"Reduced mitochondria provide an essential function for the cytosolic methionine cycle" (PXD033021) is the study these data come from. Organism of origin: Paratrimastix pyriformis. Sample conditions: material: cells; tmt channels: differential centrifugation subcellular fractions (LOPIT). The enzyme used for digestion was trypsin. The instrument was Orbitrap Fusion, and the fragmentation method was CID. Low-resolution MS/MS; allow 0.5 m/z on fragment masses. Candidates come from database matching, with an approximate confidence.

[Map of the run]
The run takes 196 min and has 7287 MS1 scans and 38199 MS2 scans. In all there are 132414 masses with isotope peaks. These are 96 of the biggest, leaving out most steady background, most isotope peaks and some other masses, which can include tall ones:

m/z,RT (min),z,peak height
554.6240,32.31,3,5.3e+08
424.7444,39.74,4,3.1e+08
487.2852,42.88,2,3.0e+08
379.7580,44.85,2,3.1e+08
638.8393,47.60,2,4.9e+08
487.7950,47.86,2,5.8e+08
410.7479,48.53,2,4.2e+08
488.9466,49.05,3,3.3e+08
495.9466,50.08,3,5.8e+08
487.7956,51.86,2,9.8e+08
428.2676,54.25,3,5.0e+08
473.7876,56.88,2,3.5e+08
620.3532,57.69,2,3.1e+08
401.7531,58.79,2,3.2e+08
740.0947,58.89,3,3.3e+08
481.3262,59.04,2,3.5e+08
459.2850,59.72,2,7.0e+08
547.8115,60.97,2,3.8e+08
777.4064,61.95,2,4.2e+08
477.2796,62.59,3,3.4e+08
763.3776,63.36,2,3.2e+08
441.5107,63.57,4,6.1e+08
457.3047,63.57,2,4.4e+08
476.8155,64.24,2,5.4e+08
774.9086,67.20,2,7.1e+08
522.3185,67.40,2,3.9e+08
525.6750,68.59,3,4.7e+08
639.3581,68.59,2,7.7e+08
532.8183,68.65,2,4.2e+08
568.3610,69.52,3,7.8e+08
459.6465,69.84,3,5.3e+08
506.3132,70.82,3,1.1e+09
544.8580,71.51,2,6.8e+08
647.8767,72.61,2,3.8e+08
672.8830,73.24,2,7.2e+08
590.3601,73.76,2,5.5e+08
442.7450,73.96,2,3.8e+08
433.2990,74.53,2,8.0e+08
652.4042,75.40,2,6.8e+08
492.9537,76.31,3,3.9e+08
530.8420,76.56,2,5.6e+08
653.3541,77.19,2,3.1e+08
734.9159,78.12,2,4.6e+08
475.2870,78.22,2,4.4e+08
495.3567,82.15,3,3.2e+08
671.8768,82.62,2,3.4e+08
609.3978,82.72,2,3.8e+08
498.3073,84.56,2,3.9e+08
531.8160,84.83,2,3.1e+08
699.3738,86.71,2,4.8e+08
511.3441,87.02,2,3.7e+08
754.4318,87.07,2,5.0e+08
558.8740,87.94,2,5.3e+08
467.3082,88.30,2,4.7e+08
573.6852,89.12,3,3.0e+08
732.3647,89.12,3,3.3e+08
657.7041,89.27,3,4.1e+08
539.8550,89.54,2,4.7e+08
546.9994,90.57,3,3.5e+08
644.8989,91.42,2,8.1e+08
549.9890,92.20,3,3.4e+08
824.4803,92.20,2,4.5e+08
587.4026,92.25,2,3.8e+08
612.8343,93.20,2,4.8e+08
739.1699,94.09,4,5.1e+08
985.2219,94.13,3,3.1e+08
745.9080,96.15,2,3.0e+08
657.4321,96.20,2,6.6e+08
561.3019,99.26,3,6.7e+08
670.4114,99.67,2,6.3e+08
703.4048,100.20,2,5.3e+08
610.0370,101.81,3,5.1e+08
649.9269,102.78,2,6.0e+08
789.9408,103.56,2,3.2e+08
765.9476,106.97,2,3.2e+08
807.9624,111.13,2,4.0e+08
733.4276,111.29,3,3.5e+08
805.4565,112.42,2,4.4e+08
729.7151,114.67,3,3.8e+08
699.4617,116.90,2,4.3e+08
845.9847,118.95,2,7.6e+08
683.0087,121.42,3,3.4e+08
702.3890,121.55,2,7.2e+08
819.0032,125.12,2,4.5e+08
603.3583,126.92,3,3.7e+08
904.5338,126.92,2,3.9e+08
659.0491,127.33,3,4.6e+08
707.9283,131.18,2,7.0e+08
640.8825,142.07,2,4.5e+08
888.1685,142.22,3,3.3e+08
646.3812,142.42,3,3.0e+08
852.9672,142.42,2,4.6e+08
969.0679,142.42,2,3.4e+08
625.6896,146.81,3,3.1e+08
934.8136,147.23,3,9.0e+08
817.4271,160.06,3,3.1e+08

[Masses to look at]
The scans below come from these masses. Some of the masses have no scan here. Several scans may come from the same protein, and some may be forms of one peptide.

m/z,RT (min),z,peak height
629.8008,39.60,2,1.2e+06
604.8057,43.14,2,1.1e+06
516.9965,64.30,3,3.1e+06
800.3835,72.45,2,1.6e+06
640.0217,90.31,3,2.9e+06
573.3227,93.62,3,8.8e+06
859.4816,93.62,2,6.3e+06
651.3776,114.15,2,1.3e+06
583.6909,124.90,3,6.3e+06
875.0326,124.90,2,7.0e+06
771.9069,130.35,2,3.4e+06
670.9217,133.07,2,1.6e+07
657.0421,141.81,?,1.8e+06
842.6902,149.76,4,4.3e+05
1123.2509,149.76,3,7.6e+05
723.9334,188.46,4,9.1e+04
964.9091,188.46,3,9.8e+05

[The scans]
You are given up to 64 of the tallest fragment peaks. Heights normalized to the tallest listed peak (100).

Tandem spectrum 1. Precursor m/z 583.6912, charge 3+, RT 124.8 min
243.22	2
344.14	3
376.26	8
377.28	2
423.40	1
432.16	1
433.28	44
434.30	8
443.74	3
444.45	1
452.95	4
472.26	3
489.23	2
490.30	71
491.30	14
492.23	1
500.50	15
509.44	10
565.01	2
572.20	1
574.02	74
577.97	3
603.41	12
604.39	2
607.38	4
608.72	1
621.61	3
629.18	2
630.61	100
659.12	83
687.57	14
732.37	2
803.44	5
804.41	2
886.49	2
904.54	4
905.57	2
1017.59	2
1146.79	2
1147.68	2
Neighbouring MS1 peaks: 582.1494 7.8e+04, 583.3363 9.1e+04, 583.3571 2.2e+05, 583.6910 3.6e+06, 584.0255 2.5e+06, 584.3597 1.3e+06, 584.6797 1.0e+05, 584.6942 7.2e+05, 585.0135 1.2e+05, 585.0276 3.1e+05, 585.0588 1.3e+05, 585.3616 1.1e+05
Assigned peaks: 376.26 = y1; 433.28 = y2; 490.30 = y3; 603.41 = y4; 732.37 = y5; 607.38 = b3; 803.44 = b5; 904.54 = b6; 452.95 = b6++; 1017.59 = b7; 509.44 = b7++; 1146.79 = b8; 574.02 = b8++; 630.61 = b9++; 659.12 = b10++; 687.57 = b11++; 472.26 = y3-H2O; 443.74 = b6-H2O++; 500.50 = b7-H2O++; 565.01 = b8-H2O++; 577.97 = prec-H2O+++; 377.28 = y1 isotope; 434.30 = y2 isotope; 491.30 = y3 isotope; 604.39 = y4 isotope; 804.41 = b5 isotope; 905.57 = b6 isotope; 1147.68 = b8 isotope
Proposed sequence: (+229.16)-YLTPVTLELGGK(+229.16) (99%)
Protein: Aldehyde dehydrogenase (PAPYR_6856, A0ABQ8UEA7)

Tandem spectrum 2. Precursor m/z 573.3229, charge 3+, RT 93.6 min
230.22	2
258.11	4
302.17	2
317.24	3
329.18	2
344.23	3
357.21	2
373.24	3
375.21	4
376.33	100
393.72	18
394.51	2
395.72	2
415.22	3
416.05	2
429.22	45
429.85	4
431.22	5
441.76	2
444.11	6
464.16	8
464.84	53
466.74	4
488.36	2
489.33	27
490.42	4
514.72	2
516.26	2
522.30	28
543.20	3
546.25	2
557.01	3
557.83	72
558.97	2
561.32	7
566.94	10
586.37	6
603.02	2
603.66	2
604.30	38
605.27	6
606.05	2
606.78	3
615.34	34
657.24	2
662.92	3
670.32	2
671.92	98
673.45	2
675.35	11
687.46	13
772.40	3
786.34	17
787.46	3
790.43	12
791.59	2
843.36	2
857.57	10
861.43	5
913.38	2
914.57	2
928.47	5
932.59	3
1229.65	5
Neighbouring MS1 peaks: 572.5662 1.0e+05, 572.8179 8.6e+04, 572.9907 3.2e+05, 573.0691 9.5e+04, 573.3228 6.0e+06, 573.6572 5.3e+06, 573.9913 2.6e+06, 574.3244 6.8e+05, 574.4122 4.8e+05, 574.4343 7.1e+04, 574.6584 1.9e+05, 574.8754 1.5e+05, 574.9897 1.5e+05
Assigned peaks: 376.33 = y1; 489.33 = y2; 604.30 = y3; 675.35 = y4; 790.43 = y5; 861.43 = y6; 431.22 = y6++; 932.59 = y7; 466.74 = y7++; 516.26 = y8++; 317.24 = b1; 687.46 = b4; 786.34 = b5; 393.72 = b5++; 857.57 = b6; 429.22 = b6++; 928.47 = b7; 464.84 = b7++; 522.30 = b8++; 557.83 = b9++; 1229.65 = b10; 615.34 = b10++; 671.92 = b11++; 586.37 = y3-H2O; 772.40 = y5-H2O; 662.92 = b11-H2O++; 546.25 = a3; 490.42 = y2 isotope; 605.27 = y3 isotope; 787.46 = b5 isotope; 791.59 = y5 isotope
Proposed sequence: (+229.16)-SPC(+57.02)IVAADADLK(+229.16) (99%)
Protein: Aldehyde dehydrogenase (PAPYR_6856, A0ABQ8UEA7)

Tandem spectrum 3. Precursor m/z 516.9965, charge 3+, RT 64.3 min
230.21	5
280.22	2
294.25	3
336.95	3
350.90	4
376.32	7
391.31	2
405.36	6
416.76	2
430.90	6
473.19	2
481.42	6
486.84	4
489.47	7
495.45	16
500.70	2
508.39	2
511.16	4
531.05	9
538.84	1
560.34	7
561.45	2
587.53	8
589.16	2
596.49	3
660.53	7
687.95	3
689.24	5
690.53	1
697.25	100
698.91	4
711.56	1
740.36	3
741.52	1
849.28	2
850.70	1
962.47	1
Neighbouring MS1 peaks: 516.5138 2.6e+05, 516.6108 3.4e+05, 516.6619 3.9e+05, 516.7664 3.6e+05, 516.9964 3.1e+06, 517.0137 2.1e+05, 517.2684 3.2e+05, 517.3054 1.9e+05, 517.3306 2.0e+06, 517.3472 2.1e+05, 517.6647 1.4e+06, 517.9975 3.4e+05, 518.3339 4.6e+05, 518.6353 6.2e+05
Assigned peaks: 376.32 = y1; 489.47 = y2; 560.34 = y3; 689.24 = y4; 849.28 = y5; 962.47 = y6; 294.25 = b1++; 350.90 = b2++; 430.90 = b3++; 495.45 = b4++; 531.05 = b5++; 587.53 = b6++ or b1; 511.16 = prec-H2O+++; 561.45 = y3 isotope
Proposed sequence: (+229.16)-K(+229.16)IC(+57.02)EAIK(+229.16) (99%)
Protein: DNA sliding clamp PCNA (PAPYR_299, A0ABQ8UY56)

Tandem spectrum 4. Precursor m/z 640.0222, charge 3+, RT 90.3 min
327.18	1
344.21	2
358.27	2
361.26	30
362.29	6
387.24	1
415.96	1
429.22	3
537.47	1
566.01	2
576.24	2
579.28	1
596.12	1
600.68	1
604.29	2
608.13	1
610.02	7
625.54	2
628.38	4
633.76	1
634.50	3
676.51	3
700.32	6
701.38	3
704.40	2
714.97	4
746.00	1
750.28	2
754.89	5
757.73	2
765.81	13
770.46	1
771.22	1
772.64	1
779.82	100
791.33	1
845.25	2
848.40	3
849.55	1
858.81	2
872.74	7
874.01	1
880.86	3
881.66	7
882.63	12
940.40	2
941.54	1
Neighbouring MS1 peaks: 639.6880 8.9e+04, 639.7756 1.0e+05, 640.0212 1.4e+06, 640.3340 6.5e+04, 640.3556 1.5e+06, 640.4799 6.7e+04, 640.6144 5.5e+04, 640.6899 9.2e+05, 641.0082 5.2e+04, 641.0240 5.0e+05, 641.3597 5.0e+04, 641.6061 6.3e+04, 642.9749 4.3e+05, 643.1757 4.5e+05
Assigned peaks: 361.26 = y2; 700.32 = y5; 429.22 = b2; 576.24 = b3; 704.40 = b4; 848.40 = b6; 610.02 = b9++; 714.97 = b11++; 779.82 = b12++; 344.21 = y2-NH3; 362.29 = y2 isotope; 701.38 = y5 isotope; 849.55 = b6 isotope
Proposed sequence: (+229.16)-QAFQSGITRPLEWR (99%)
Protein: Aldehyde dehydrogenase (PAPYR_6856, A0ABQ8UEA7)

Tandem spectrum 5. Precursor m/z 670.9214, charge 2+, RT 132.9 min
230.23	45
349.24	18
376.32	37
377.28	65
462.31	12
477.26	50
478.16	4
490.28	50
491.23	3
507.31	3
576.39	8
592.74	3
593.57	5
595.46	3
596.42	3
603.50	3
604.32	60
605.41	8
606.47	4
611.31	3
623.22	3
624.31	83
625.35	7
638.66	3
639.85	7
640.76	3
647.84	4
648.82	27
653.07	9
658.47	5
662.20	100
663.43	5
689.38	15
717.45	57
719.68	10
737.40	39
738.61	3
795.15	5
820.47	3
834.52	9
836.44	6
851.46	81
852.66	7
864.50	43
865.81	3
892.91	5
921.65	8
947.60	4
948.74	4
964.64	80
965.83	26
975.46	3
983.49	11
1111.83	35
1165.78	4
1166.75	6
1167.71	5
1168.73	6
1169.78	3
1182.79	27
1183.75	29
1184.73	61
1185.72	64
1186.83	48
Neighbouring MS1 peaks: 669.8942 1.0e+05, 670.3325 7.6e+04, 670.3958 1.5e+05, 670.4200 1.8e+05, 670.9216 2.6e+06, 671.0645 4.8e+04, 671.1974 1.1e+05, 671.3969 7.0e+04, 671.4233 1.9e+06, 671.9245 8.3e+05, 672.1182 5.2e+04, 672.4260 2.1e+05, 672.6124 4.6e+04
Assigned peaks: 376.32 = y1; 477.26 = y2; 624.31 = y3; 737.40 = y4; 851.46 = y5; 964.64 = y6; 377.28 = b1; 490.28 = b2; 604.32 = b3; 717.45 = b4; 864.50 = b5; 834.52 = y5-NH3; 349.24 = a1; 462.31 = a2; 576.39 = a3; 689.38 = a4; 836.44 = a5; 662.20 = prec-H2O++; 478.16 = y2 isotope; 491.23 = b2 isotope; 605.41 = b3 isotope; 625.35 = y3 isotope; 965.83 = y6 isotope
Proposed sequence: (+229.16)-FLNLFTK(+229.16) (99%)
Protein: DNA sliding clamp PCNA (PAPYR_299, A0ABQ8UY56)

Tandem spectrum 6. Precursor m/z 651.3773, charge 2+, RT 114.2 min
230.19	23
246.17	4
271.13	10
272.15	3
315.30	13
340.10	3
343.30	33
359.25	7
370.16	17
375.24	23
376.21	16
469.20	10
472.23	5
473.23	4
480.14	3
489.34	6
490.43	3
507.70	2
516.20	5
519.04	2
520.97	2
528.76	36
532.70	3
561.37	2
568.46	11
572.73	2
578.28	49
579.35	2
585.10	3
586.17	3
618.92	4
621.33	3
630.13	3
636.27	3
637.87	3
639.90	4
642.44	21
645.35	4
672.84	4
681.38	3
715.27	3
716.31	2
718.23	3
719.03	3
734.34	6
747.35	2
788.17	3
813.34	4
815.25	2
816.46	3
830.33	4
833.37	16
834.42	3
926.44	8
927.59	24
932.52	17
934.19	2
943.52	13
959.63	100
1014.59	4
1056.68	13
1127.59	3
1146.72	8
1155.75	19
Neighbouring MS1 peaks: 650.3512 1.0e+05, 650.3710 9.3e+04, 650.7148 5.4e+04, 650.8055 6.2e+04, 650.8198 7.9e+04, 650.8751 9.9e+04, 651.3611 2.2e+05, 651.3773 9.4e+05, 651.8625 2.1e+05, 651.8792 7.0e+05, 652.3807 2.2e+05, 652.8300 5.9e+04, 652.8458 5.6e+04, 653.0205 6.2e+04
Assigned peaks: 375.24 = y3; 621.33 = y5; 959.63 = y8; 343.30 = b1; 568.46 = b3; 681.38 = b4; 927.59 = b6; 1014.59 = b7; 1127.59 = b8; 271.13 = y2-NH3; 472.23 = y4-H2O; 315.30 = a1; 642.44 = prec-H2O++
Proposed sequence: (+229.16)-IPQIMDSLR (99%)
Protein: Aldehyde dehydrogenase (PAPYR_6856, A0ABQ8UEA7)

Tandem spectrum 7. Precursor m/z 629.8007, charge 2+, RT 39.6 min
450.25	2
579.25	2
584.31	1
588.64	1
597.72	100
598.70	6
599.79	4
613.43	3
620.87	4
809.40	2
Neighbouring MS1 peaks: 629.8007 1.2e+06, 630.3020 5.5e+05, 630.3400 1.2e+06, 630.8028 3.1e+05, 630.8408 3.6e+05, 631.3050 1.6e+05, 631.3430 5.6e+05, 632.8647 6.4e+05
Assigned peaks: 450.25 = y3; 809.40 = b5; 620.87 = prec-H2O++
Proposed sequence: (+229.16)-M(+15.99)SSEEFQR (90%)
Protein: DNA sliding clamp PCNA (PAPYR_299, A0ABQ8UY56)

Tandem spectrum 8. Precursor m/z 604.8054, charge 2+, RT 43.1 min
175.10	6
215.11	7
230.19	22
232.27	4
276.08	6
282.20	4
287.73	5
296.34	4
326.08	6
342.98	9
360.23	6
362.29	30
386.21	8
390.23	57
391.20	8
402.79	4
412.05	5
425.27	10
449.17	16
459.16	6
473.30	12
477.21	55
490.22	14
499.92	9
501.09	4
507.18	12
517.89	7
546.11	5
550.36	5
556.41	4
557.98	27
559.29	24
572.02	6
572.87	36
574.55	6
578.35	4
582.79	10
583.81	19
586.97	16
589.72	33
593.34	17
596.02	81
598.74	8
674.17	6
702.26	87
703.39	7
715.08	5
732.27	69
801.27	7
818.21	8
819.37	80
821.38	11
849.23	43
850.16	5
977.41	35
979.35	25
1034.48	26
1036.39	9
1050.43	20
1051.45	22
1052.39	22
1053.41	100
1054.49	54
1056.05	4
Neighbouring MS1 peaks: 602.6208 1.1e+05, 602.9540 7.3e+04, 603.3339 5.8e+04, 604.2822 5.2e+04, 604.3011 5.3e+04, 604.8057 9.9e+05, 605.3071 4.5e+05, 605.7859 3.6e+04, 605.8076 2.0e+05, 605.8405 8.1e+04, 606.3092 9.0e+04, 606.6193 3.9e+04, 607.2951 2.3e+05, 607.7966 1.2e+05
Assigned peaks: 175.10 = y1; 360.23 = y3; 507.18 = y4; 732.27 = y6; 819.37 = y7; 390.23 = b1; 477.21 = b2; 702.26 = b4; 849.23 = b5; 977.41 = b6; 1034.48 = b7; 215.11 = y2-NH3; 490.22 = y4-NH3; 801.27 = y7-H2O; 459.16 = b2-H2O; 362.29 = a1; 449.17 = a2; 821.38 = a5; 596.02 = prec-H2O++; 391.20 = b1 isotope; 703.39 = b4 isotope; 850.16 = b5 isotope
Proposed sequence: (+229.16)-C(+57.02)SPQFQGR (99%)
Protein: Aldehyde dehydrogenase (PAPYR_6856, A0ABQ8UEA7)

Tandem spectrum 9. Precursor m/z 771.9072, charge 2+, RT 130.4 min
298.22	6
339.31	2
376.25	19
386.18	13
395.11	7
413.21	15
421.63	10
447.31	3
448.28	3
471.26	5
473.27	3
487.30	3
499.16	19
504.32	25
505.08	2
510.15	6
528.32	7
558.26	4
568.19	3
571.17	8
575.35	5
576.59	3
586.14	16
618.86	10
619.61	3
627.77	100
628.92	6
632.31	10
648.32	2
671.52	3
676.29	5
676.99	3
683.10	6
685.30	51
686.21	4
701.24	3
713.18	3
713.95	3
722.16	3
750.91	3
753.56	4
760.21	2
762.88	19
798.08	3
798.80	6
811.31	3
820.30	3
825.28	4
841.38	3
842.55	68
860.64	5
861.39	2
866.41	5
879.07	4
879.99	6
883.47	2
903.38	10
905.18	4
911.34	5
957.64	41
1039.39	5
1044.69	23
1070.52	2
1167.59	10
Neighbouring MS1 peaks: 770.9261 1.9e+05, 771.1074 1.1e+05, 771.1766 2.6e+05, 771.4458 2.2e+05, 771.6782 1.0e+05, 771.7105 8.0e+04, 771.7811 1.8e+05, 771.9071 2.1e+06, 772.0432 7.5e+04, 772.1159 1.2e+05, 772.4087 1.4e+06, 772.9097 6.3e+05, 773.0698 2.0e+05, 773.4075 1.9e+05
Assigned peaks: 376.25 = y1; 504.32 = y2; 632.31 = y3; 842.55 = y5; 421.63 = y5++; 957.64 = y6; 1044.69 = y7; 627.77 = y9++; 685.30 = y10++; 386.18 = b3; 499.16 = b4; 586.14 = b5; 701.24 = b6; 911.34 = b8; 1039.39 = b9; 1167.59 = b10; 487.30 = y2-NH3; 618.86 = y9-H2O++; 568.19 = b5-H2O; 471.26 = a4; 883.47 = a8; 762.88 = prec-H2O++
Proposed sequence: (+42.01)-MDPLSDPLQQK(+229.16) (99%)
Protein: Aldehyde dehydrogenase (PAPYR_6856, A0ABQ8UEA7)

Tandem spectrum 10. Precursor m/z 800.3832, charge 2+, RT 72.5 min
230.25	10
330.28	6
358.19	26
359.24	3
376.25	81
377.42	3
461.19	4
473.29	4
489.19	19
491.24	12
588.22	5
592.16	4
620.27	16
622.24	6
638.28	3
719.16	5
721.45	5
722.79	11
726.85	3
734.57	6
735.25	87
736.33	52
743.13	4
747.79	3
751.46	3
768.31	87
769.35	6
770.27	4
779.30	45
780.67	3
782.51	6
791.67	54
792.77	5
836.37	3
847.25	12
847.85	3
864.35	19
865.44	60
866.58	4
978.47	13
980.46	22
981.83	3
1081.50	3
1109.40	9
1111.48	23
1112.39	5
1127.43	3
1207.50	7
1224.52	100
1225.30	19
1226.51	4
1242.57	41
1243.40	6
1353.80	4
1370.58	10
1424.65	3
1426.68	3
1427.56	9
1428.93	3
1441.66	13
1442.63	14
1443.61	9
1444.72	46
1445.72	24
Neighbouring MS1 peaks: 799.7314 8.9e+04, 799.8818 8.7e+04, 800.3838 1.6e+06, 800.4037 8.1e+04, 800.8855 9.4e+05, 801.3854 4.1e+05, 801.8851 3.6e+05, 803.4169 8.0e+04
Assigned peaks: 376.25 = y1; 491.24 = y2; 622.24 = y3; 736.33 = y4; 865.44 = y5; 980.46 = y6; 1111.48 = y7; 1242.57 = y8; 358.19 = b1; 489.19 = b2; 620.27 = b3; 735.25 = b4; 864.35 = b5; 978.47 = b6; 1109.40 = b7; 1224.52 = b8; 473.29 = y2-H2O; 847.25 = b5-NH3; 1207.50 = b8-NH3; 330.28 = a1; 461.19 = a2; 592.16 = a3; 836.37 = a5; 1081.50 = a7; 791.67 = prec-H2O++; 377.42 = y1 isotope; 866.58 = y5 isotope; 1112.39 = y7 isotope; 1243.40 = y8 isotope
Proposed sequence: (+229.16)-QMMDENMDK(+229.16) (99%)
Protein: Aldehyde dehydrogenase (PAPYR_6856, A0ABQ8UEA7)

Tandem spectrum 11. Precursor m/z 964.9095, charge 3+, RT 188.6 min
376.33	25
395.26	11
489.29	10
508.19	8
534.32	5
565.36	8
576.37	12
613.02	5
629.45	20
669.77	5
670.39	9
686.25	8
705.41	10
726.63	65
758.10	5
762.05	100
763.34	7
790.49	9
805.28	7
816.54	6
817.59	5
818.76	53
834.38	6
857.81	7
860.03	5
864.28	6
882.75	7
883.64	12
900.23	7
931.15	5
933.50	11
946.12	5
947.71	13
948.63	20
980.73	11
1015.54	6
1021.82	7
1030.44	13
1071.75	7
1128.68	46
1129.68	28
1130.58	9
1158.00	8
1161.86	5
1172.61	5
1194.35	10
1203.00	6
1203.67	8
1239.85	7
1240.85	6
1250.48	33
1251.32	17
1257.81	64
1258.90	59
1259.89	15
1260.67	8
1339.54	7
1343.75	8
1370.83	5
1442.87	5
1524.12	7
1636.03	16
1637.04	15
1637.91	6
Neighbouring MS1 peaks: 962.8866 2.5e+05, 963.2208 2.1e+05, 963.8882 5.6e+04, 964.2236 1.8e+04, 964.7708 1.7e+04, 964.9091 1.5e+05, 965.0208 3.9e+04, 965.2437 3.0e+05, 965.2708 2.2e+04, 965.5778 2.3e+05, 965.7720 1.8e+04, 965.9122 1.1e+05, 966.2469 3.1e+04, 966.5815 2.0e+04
Assigned peaks: 376.33 = y1; 489.29 = y2; 576.37 = y3; 705.41 = y4; 933.50 = y6; 1257.81 = y9; 629.45 = y9++; 1370.83 = y10; 686.25 = y10++; 1015.54 = b7; 1128.68 = b8; 726.63 = b11++; 762.05 = b12++; 1636.03 = b13; 818.76 = b13++; 980.73 = b16++; 1030.44 = b17++; 816.54 = y5-H2O; 1250.48 = b21-H2O++; 1129.68 = b8 isotope; 1258.90 = y9 isotope; 1637.04 = b13 isotope
Proposed sequence: (+229.16)-EEIFGPILPIIALPNLVEESIK(+229.16) (99%)
Protein: Aldehyde dehydrogenase (PAPYR_6856, A0ABQ8UEA7)

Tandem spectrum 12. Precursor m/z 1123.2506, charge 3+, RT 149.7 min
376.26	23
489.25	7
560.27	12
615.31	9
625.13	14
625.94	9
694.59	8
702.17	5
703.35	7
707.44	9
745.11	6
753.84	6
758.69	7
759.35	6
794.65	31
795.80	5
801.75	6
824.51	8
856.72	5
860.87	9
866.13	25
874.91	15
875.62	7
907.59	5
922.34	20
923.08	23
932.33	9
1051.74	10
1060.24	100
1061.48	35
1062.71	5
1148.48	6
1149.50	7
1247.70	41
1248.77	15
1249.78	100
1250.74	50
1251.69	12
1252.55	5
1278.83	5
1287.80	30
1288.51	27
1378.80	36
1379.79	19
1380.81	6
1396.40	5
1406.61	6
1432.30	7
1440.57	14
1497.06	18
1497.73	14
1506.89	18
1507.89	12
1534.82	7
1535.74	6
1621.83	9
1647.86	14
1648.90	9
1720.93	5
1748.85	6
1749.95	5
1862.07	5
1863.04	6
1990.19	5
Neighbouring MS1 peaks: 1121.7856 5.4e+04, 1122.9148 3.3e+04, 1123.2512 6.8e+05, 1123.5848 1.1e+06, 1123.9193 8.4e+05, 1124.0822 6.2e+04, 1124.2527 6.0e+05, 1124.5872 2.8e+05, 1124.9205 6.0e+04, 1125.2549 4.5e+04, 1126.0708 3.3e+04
Assigned peaks: 376.26 = y1; 489.25 = y2; 560.27 = y3; 707.44 = y4; 794.65 = y5; 907.59 = y6; 1249.78 = y9; 1378.80 = y10; 1506.89 = y11; 753.84 = y11++; 1720.93 = y13; 860.87 = y13++; 932.33 = b7; 1148.48 = b9; 1247.70 = b10; 1534.82 = b13; 1647.86 = b14; 824.51 = b14++; 1748.85 = b15; 874.91 = b15++; 1862.07 = b16; 1990.19 = b17; 1060.24 = b18++; 1287.80 = b22++; 1440.57 = b25++; 866.13 = b15-H2O++; 1278.83 = b22-H2O++; 1497.06 = b26++ or y26-H2O++; 795.80 = y5 isotope; 1248.77 = b10 isotope; 1250.74 = y9 isotope; 1379.79 = y10 isotope; 1507.89 = y11 isotope; 1535.74 = b13 isotope; 1648.90 = b14 isotope; 1749.95 = b15 isotope; 1863.04 = b16 isotope
Proposed sequence: (+229.16)-QSGTVDDESVGTEITLQEPMNLSFALK(+229.16) (99%)
Protein: DNA sliding clamp PCNA (PAPYR_299, A0ABQ8UY56)

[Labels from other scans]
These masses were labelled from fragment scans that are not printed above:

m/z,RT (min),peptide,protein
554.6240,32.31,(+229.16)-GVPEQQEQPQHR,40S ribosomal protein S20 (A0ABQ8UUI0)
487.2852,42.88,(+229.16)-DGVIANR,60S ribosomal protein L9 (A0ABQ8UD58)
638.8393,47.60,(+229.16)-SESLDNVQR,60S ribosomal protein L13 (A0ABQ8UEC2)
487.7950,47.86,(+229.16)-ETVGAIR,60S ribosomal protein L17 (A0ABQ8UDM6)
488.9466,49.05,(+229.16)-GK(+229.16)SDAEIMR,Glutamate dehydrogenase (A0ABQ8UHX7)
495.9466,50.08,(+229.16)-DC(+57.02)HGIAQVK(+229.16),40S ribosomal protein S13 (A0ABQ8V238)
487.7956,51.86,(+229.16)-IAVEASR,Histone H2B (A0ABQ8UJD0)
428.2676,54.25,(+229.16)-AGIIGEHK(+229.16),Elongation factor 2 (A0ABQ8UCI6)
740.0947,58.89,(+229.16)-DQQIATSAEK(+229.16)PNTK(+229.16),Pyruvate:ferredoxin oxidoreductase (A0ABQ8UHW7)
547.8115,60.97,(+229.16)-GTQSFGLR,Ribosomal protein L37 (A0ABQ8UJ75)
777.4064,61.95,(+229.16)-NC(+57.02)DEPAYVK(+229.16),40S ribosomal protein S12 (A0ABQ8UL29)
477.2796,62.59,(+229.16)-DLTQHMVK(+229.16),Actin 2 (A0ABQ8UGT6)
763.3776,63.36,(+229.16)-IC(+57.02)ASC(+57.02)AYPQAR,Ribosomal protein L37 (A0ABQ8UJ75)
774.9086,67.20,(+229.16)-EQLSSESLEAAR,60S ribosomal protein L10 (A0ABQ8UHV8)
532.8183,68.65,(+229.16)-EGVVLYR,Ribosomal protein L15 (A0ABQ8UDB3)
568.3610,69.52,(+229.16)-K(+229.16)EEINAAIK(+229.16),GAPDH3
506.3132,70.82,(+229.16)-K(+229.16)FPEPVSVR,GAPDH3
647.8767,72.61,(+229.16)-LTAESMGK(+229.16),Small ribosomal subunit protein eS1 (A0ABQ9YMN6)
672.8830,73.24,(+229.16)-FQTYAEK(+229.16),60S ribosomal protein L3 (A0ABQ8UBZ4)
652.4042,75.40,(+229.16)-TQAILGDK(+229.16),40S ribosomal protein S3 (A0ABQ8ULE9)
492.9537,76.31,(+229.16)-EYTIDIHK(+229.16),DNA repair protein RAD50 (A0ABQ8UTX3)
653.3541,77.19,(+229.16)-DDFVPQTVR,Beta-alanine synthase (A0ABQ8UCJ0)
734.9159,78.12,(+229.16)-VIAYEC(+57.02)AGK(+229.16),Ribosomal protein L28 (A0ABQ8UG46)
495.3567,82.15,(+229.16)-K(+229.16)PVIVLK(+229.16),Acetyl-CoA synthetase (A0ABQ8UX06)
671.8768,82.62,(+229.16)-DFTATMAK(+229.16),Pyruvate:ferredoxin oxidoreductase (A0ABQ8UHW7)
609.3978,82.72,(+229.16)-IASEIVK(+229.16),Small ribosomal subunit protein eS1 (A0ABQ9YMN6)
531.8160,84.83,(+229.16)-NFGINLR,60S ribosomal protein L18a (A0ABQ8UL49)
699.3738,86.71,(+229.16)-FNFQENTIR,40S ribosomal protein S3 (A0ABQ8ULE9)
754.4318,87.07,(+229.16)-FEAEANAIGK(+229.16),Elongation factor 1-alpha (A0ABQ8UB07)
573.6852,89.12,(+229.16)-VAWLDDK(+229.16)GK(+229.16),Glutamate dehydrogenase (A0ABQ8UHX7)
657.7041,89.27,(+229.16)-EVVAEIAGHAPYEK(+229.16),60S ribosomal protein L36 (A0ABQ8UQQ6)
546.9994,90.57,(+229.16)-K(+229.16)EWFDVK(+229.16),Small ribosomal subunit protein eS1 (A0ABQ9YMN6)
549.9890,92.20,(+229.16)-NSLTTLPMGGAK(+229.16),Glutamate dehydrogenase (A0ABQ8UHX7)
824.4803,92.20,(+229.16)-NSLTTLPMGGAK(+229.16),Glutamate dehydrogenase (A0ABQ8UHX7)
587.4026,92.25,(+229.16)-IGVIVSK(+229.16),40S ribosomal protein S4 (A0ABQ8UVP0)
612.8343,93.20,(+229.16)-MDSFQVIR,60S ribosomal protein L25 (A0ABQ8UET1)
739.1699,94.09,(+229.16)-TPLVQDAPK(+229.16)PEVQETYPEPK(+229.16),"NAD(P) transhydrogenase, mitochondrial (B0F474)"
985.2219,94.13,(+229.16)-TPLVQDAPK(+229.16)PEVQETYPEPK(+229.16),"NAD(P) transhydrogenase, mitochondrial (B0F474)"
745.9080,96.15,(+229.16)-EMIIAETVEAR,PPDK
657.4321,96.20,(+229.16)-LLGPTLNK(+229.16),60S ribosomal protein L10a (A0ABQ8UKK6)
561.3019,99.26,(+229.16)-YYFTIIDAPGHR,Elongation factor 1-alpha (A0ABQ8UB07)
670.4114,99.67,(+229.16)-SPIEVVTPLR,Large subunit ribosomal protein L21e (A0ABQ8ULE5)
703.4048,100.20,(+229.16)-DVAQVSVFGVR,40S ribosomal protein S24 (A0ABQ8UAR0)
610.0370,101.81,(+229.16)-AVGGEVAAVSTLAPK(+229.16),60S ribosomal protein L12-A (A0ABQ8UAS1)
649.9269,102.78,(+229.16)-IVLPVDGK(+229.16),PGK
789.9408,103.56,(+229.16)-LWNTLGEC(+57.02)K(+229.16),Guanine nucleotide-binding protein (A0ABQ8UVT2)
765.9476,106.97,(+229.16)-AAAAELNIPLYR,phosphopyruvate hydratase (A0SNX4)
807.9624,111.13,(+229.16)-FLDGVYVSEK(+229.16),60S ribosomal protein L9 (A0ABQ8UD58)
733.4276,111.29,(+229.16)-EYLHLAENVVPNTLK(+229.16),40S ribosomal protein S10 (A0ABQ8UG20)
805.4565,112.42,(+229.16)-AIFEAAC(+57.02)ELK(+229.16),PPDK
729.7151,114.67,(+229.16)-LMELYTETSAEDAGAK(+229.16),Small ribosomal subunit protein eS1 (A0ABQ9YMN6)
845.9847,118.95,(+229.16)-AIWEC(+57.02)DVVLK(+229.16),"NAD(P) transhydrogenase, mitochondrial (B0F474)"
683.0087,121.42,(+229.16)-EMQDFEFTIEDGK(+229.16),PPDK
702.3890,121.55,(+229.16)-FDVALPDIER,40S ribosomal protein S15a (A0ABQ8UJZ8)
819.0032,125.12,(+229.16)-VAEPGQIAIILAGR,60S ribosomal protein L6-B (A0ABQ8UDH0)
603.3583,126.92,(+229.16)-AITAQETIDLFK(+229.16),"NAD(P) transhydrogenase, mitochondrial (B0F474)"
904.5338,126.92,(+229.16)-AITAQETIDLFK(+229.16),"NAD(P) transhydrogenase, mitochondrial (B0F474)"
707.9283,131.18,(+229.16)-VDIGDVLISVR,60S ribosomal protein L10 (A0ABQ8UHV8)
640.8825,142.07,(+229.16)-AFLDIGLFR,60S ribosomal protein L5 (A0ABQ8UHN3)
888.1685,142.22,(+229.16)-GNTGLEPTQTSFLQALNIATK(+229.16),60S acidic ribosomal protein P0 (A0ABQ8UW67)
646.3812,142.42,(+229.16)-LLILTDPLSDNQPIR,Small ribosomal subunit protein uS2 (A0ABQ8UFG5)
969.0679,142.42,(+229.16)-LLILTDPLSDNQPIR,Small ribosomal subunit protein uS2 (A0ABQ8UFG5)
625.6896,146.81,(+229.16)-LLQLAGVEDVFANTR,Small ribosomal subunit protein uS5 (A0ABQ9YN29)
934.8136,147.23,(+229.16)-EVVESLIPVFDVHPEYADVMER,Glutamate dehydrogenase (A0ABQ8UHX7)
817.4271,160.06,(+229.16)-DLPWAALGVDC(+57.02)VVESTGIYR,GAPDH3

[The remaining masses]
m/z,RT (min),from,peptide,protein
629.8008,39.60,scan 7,(+229.16)-M(+15.99)SSEEFQR,DNA sliding clamp PCNA (A0ABQ8UY56)
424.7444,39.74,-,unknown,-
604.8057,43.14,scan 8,(+229.16)-C(+57.02)SPQFQGR,Aldehyde dehydrogenase (A0ABQ8UEA7)
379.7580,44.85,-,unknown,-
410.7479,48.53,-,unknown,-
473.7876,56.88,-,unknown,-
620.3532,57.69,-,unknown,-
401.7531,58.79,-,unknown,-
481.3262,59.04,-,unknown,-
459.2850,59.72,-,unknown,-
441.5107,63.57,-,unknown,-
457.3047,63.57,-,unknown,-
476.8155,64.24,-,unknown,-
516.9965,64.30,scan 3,(+229.16)-K(+229.16)IC(+57.02)EAIK(+229.16),DNA sliding clamp PCNA (A0ABQ8UY56)
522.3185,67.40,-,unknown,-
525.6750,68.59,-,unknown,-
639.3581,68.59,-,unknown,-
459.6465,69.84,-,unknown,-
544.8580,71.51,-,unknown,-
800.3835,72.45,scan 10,(+229.16)-QMMDENMDK(+229.16),Aldehyde dehydrogenase (A0ABQ8UEA7)
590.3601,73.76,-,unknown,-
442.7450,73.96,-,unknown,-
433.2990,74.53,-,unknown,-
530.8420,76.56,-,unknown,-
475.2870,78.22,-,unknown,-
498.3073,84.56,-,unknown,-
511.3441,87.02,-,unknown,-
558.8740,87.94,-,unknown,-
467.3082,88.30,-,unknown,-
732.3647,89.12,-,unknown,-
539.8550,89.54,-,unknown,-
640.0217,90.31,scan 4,(+229.16)-QAFQSGITRPLEWR,Aldehyde dehydrogenase (A0ABQ8UEA7)
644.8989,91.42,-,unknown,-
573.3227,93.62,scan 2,(+229.16)-SPC(+57.02)IVAADADLK(+229.16),Aldehyde dehydrogenase (A0ABQ8UEA7)
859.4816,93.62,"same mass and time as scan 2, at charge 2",(+229.16)-SPC(+57.02)IVAADADLK(+229.16),Aldehyde dehydrogenase (A0ABQ8UEA7)
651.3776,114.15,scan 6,(+229.16)-IPQIMDSLR,Aldehyde dehydrogenase (A0ABQ8UEA7)
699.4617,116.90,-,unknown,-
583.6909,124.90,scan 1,(+229.16)-YLTPVTLELGGK(+229.16),Aldehyde dehydrogenase (A0ABQ8UEA7)
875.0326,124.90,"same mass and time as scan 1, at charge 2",(+229.16)-YLTPVTLELGGK(+229.16),Aldehyde dehydrogenase (A0ABQ8UEA7)
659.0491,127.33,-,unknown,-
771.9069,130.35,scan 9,(+42.01)-MDPLSDPLQQK(+229.16),Aldehyde dehydrogenase (A0ABQ8UEA7)
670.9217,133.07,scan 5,(+229.16)-FLNLFTK(+229.16),DNA sliding clamp PCNA (A0ABQ8UY56)
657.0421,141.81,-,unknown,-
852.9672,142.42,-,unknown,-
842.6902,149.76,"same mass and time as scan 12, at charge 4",(+229.16)-QSGTVDDESVGTEITLQEPMNLSFALK(+229.16),DNA sliding clamp PCNA (A0ABQ8UY56)
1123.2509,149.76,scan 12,(+229.16)-QSGTVDDESVGTEITLQEPMNLSFALK(+229.16),DNA sliding clamp PCNA (A0ABQ8UY56)
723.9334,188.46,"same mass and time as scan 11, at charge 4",(+229.16)-EEIFGPILPIIALPNLVEESIK(+229.16),Aldehyde dehydrogenase (A0ABQ8UEA7)
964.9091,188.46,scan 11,(+229.16)-EEIFGPILPIIALPNLVEESIK(+229.16),Aldehyde dehydrogenase (A0ABQ8UEA7)

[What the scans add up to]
- Scans 1, 2, 4, 6, 8, 9, 10 and 11: 8 peptides of Aldehyde dehydrogenase (PAPYR_6856, A0ABQ8UEA7). These scans cover residues 1-11, 123-145, 154-162, 324-347, 449-456 and 460-481 of its 584 residues.
- Scans 3, 5, 7 and 12: 4 peptides of DNA sliding clamp PCNA (PAPYR_299, A0ABQ8UY56). These scans cover residues 14-20, 139-146 and 184-217 of its 280 residues.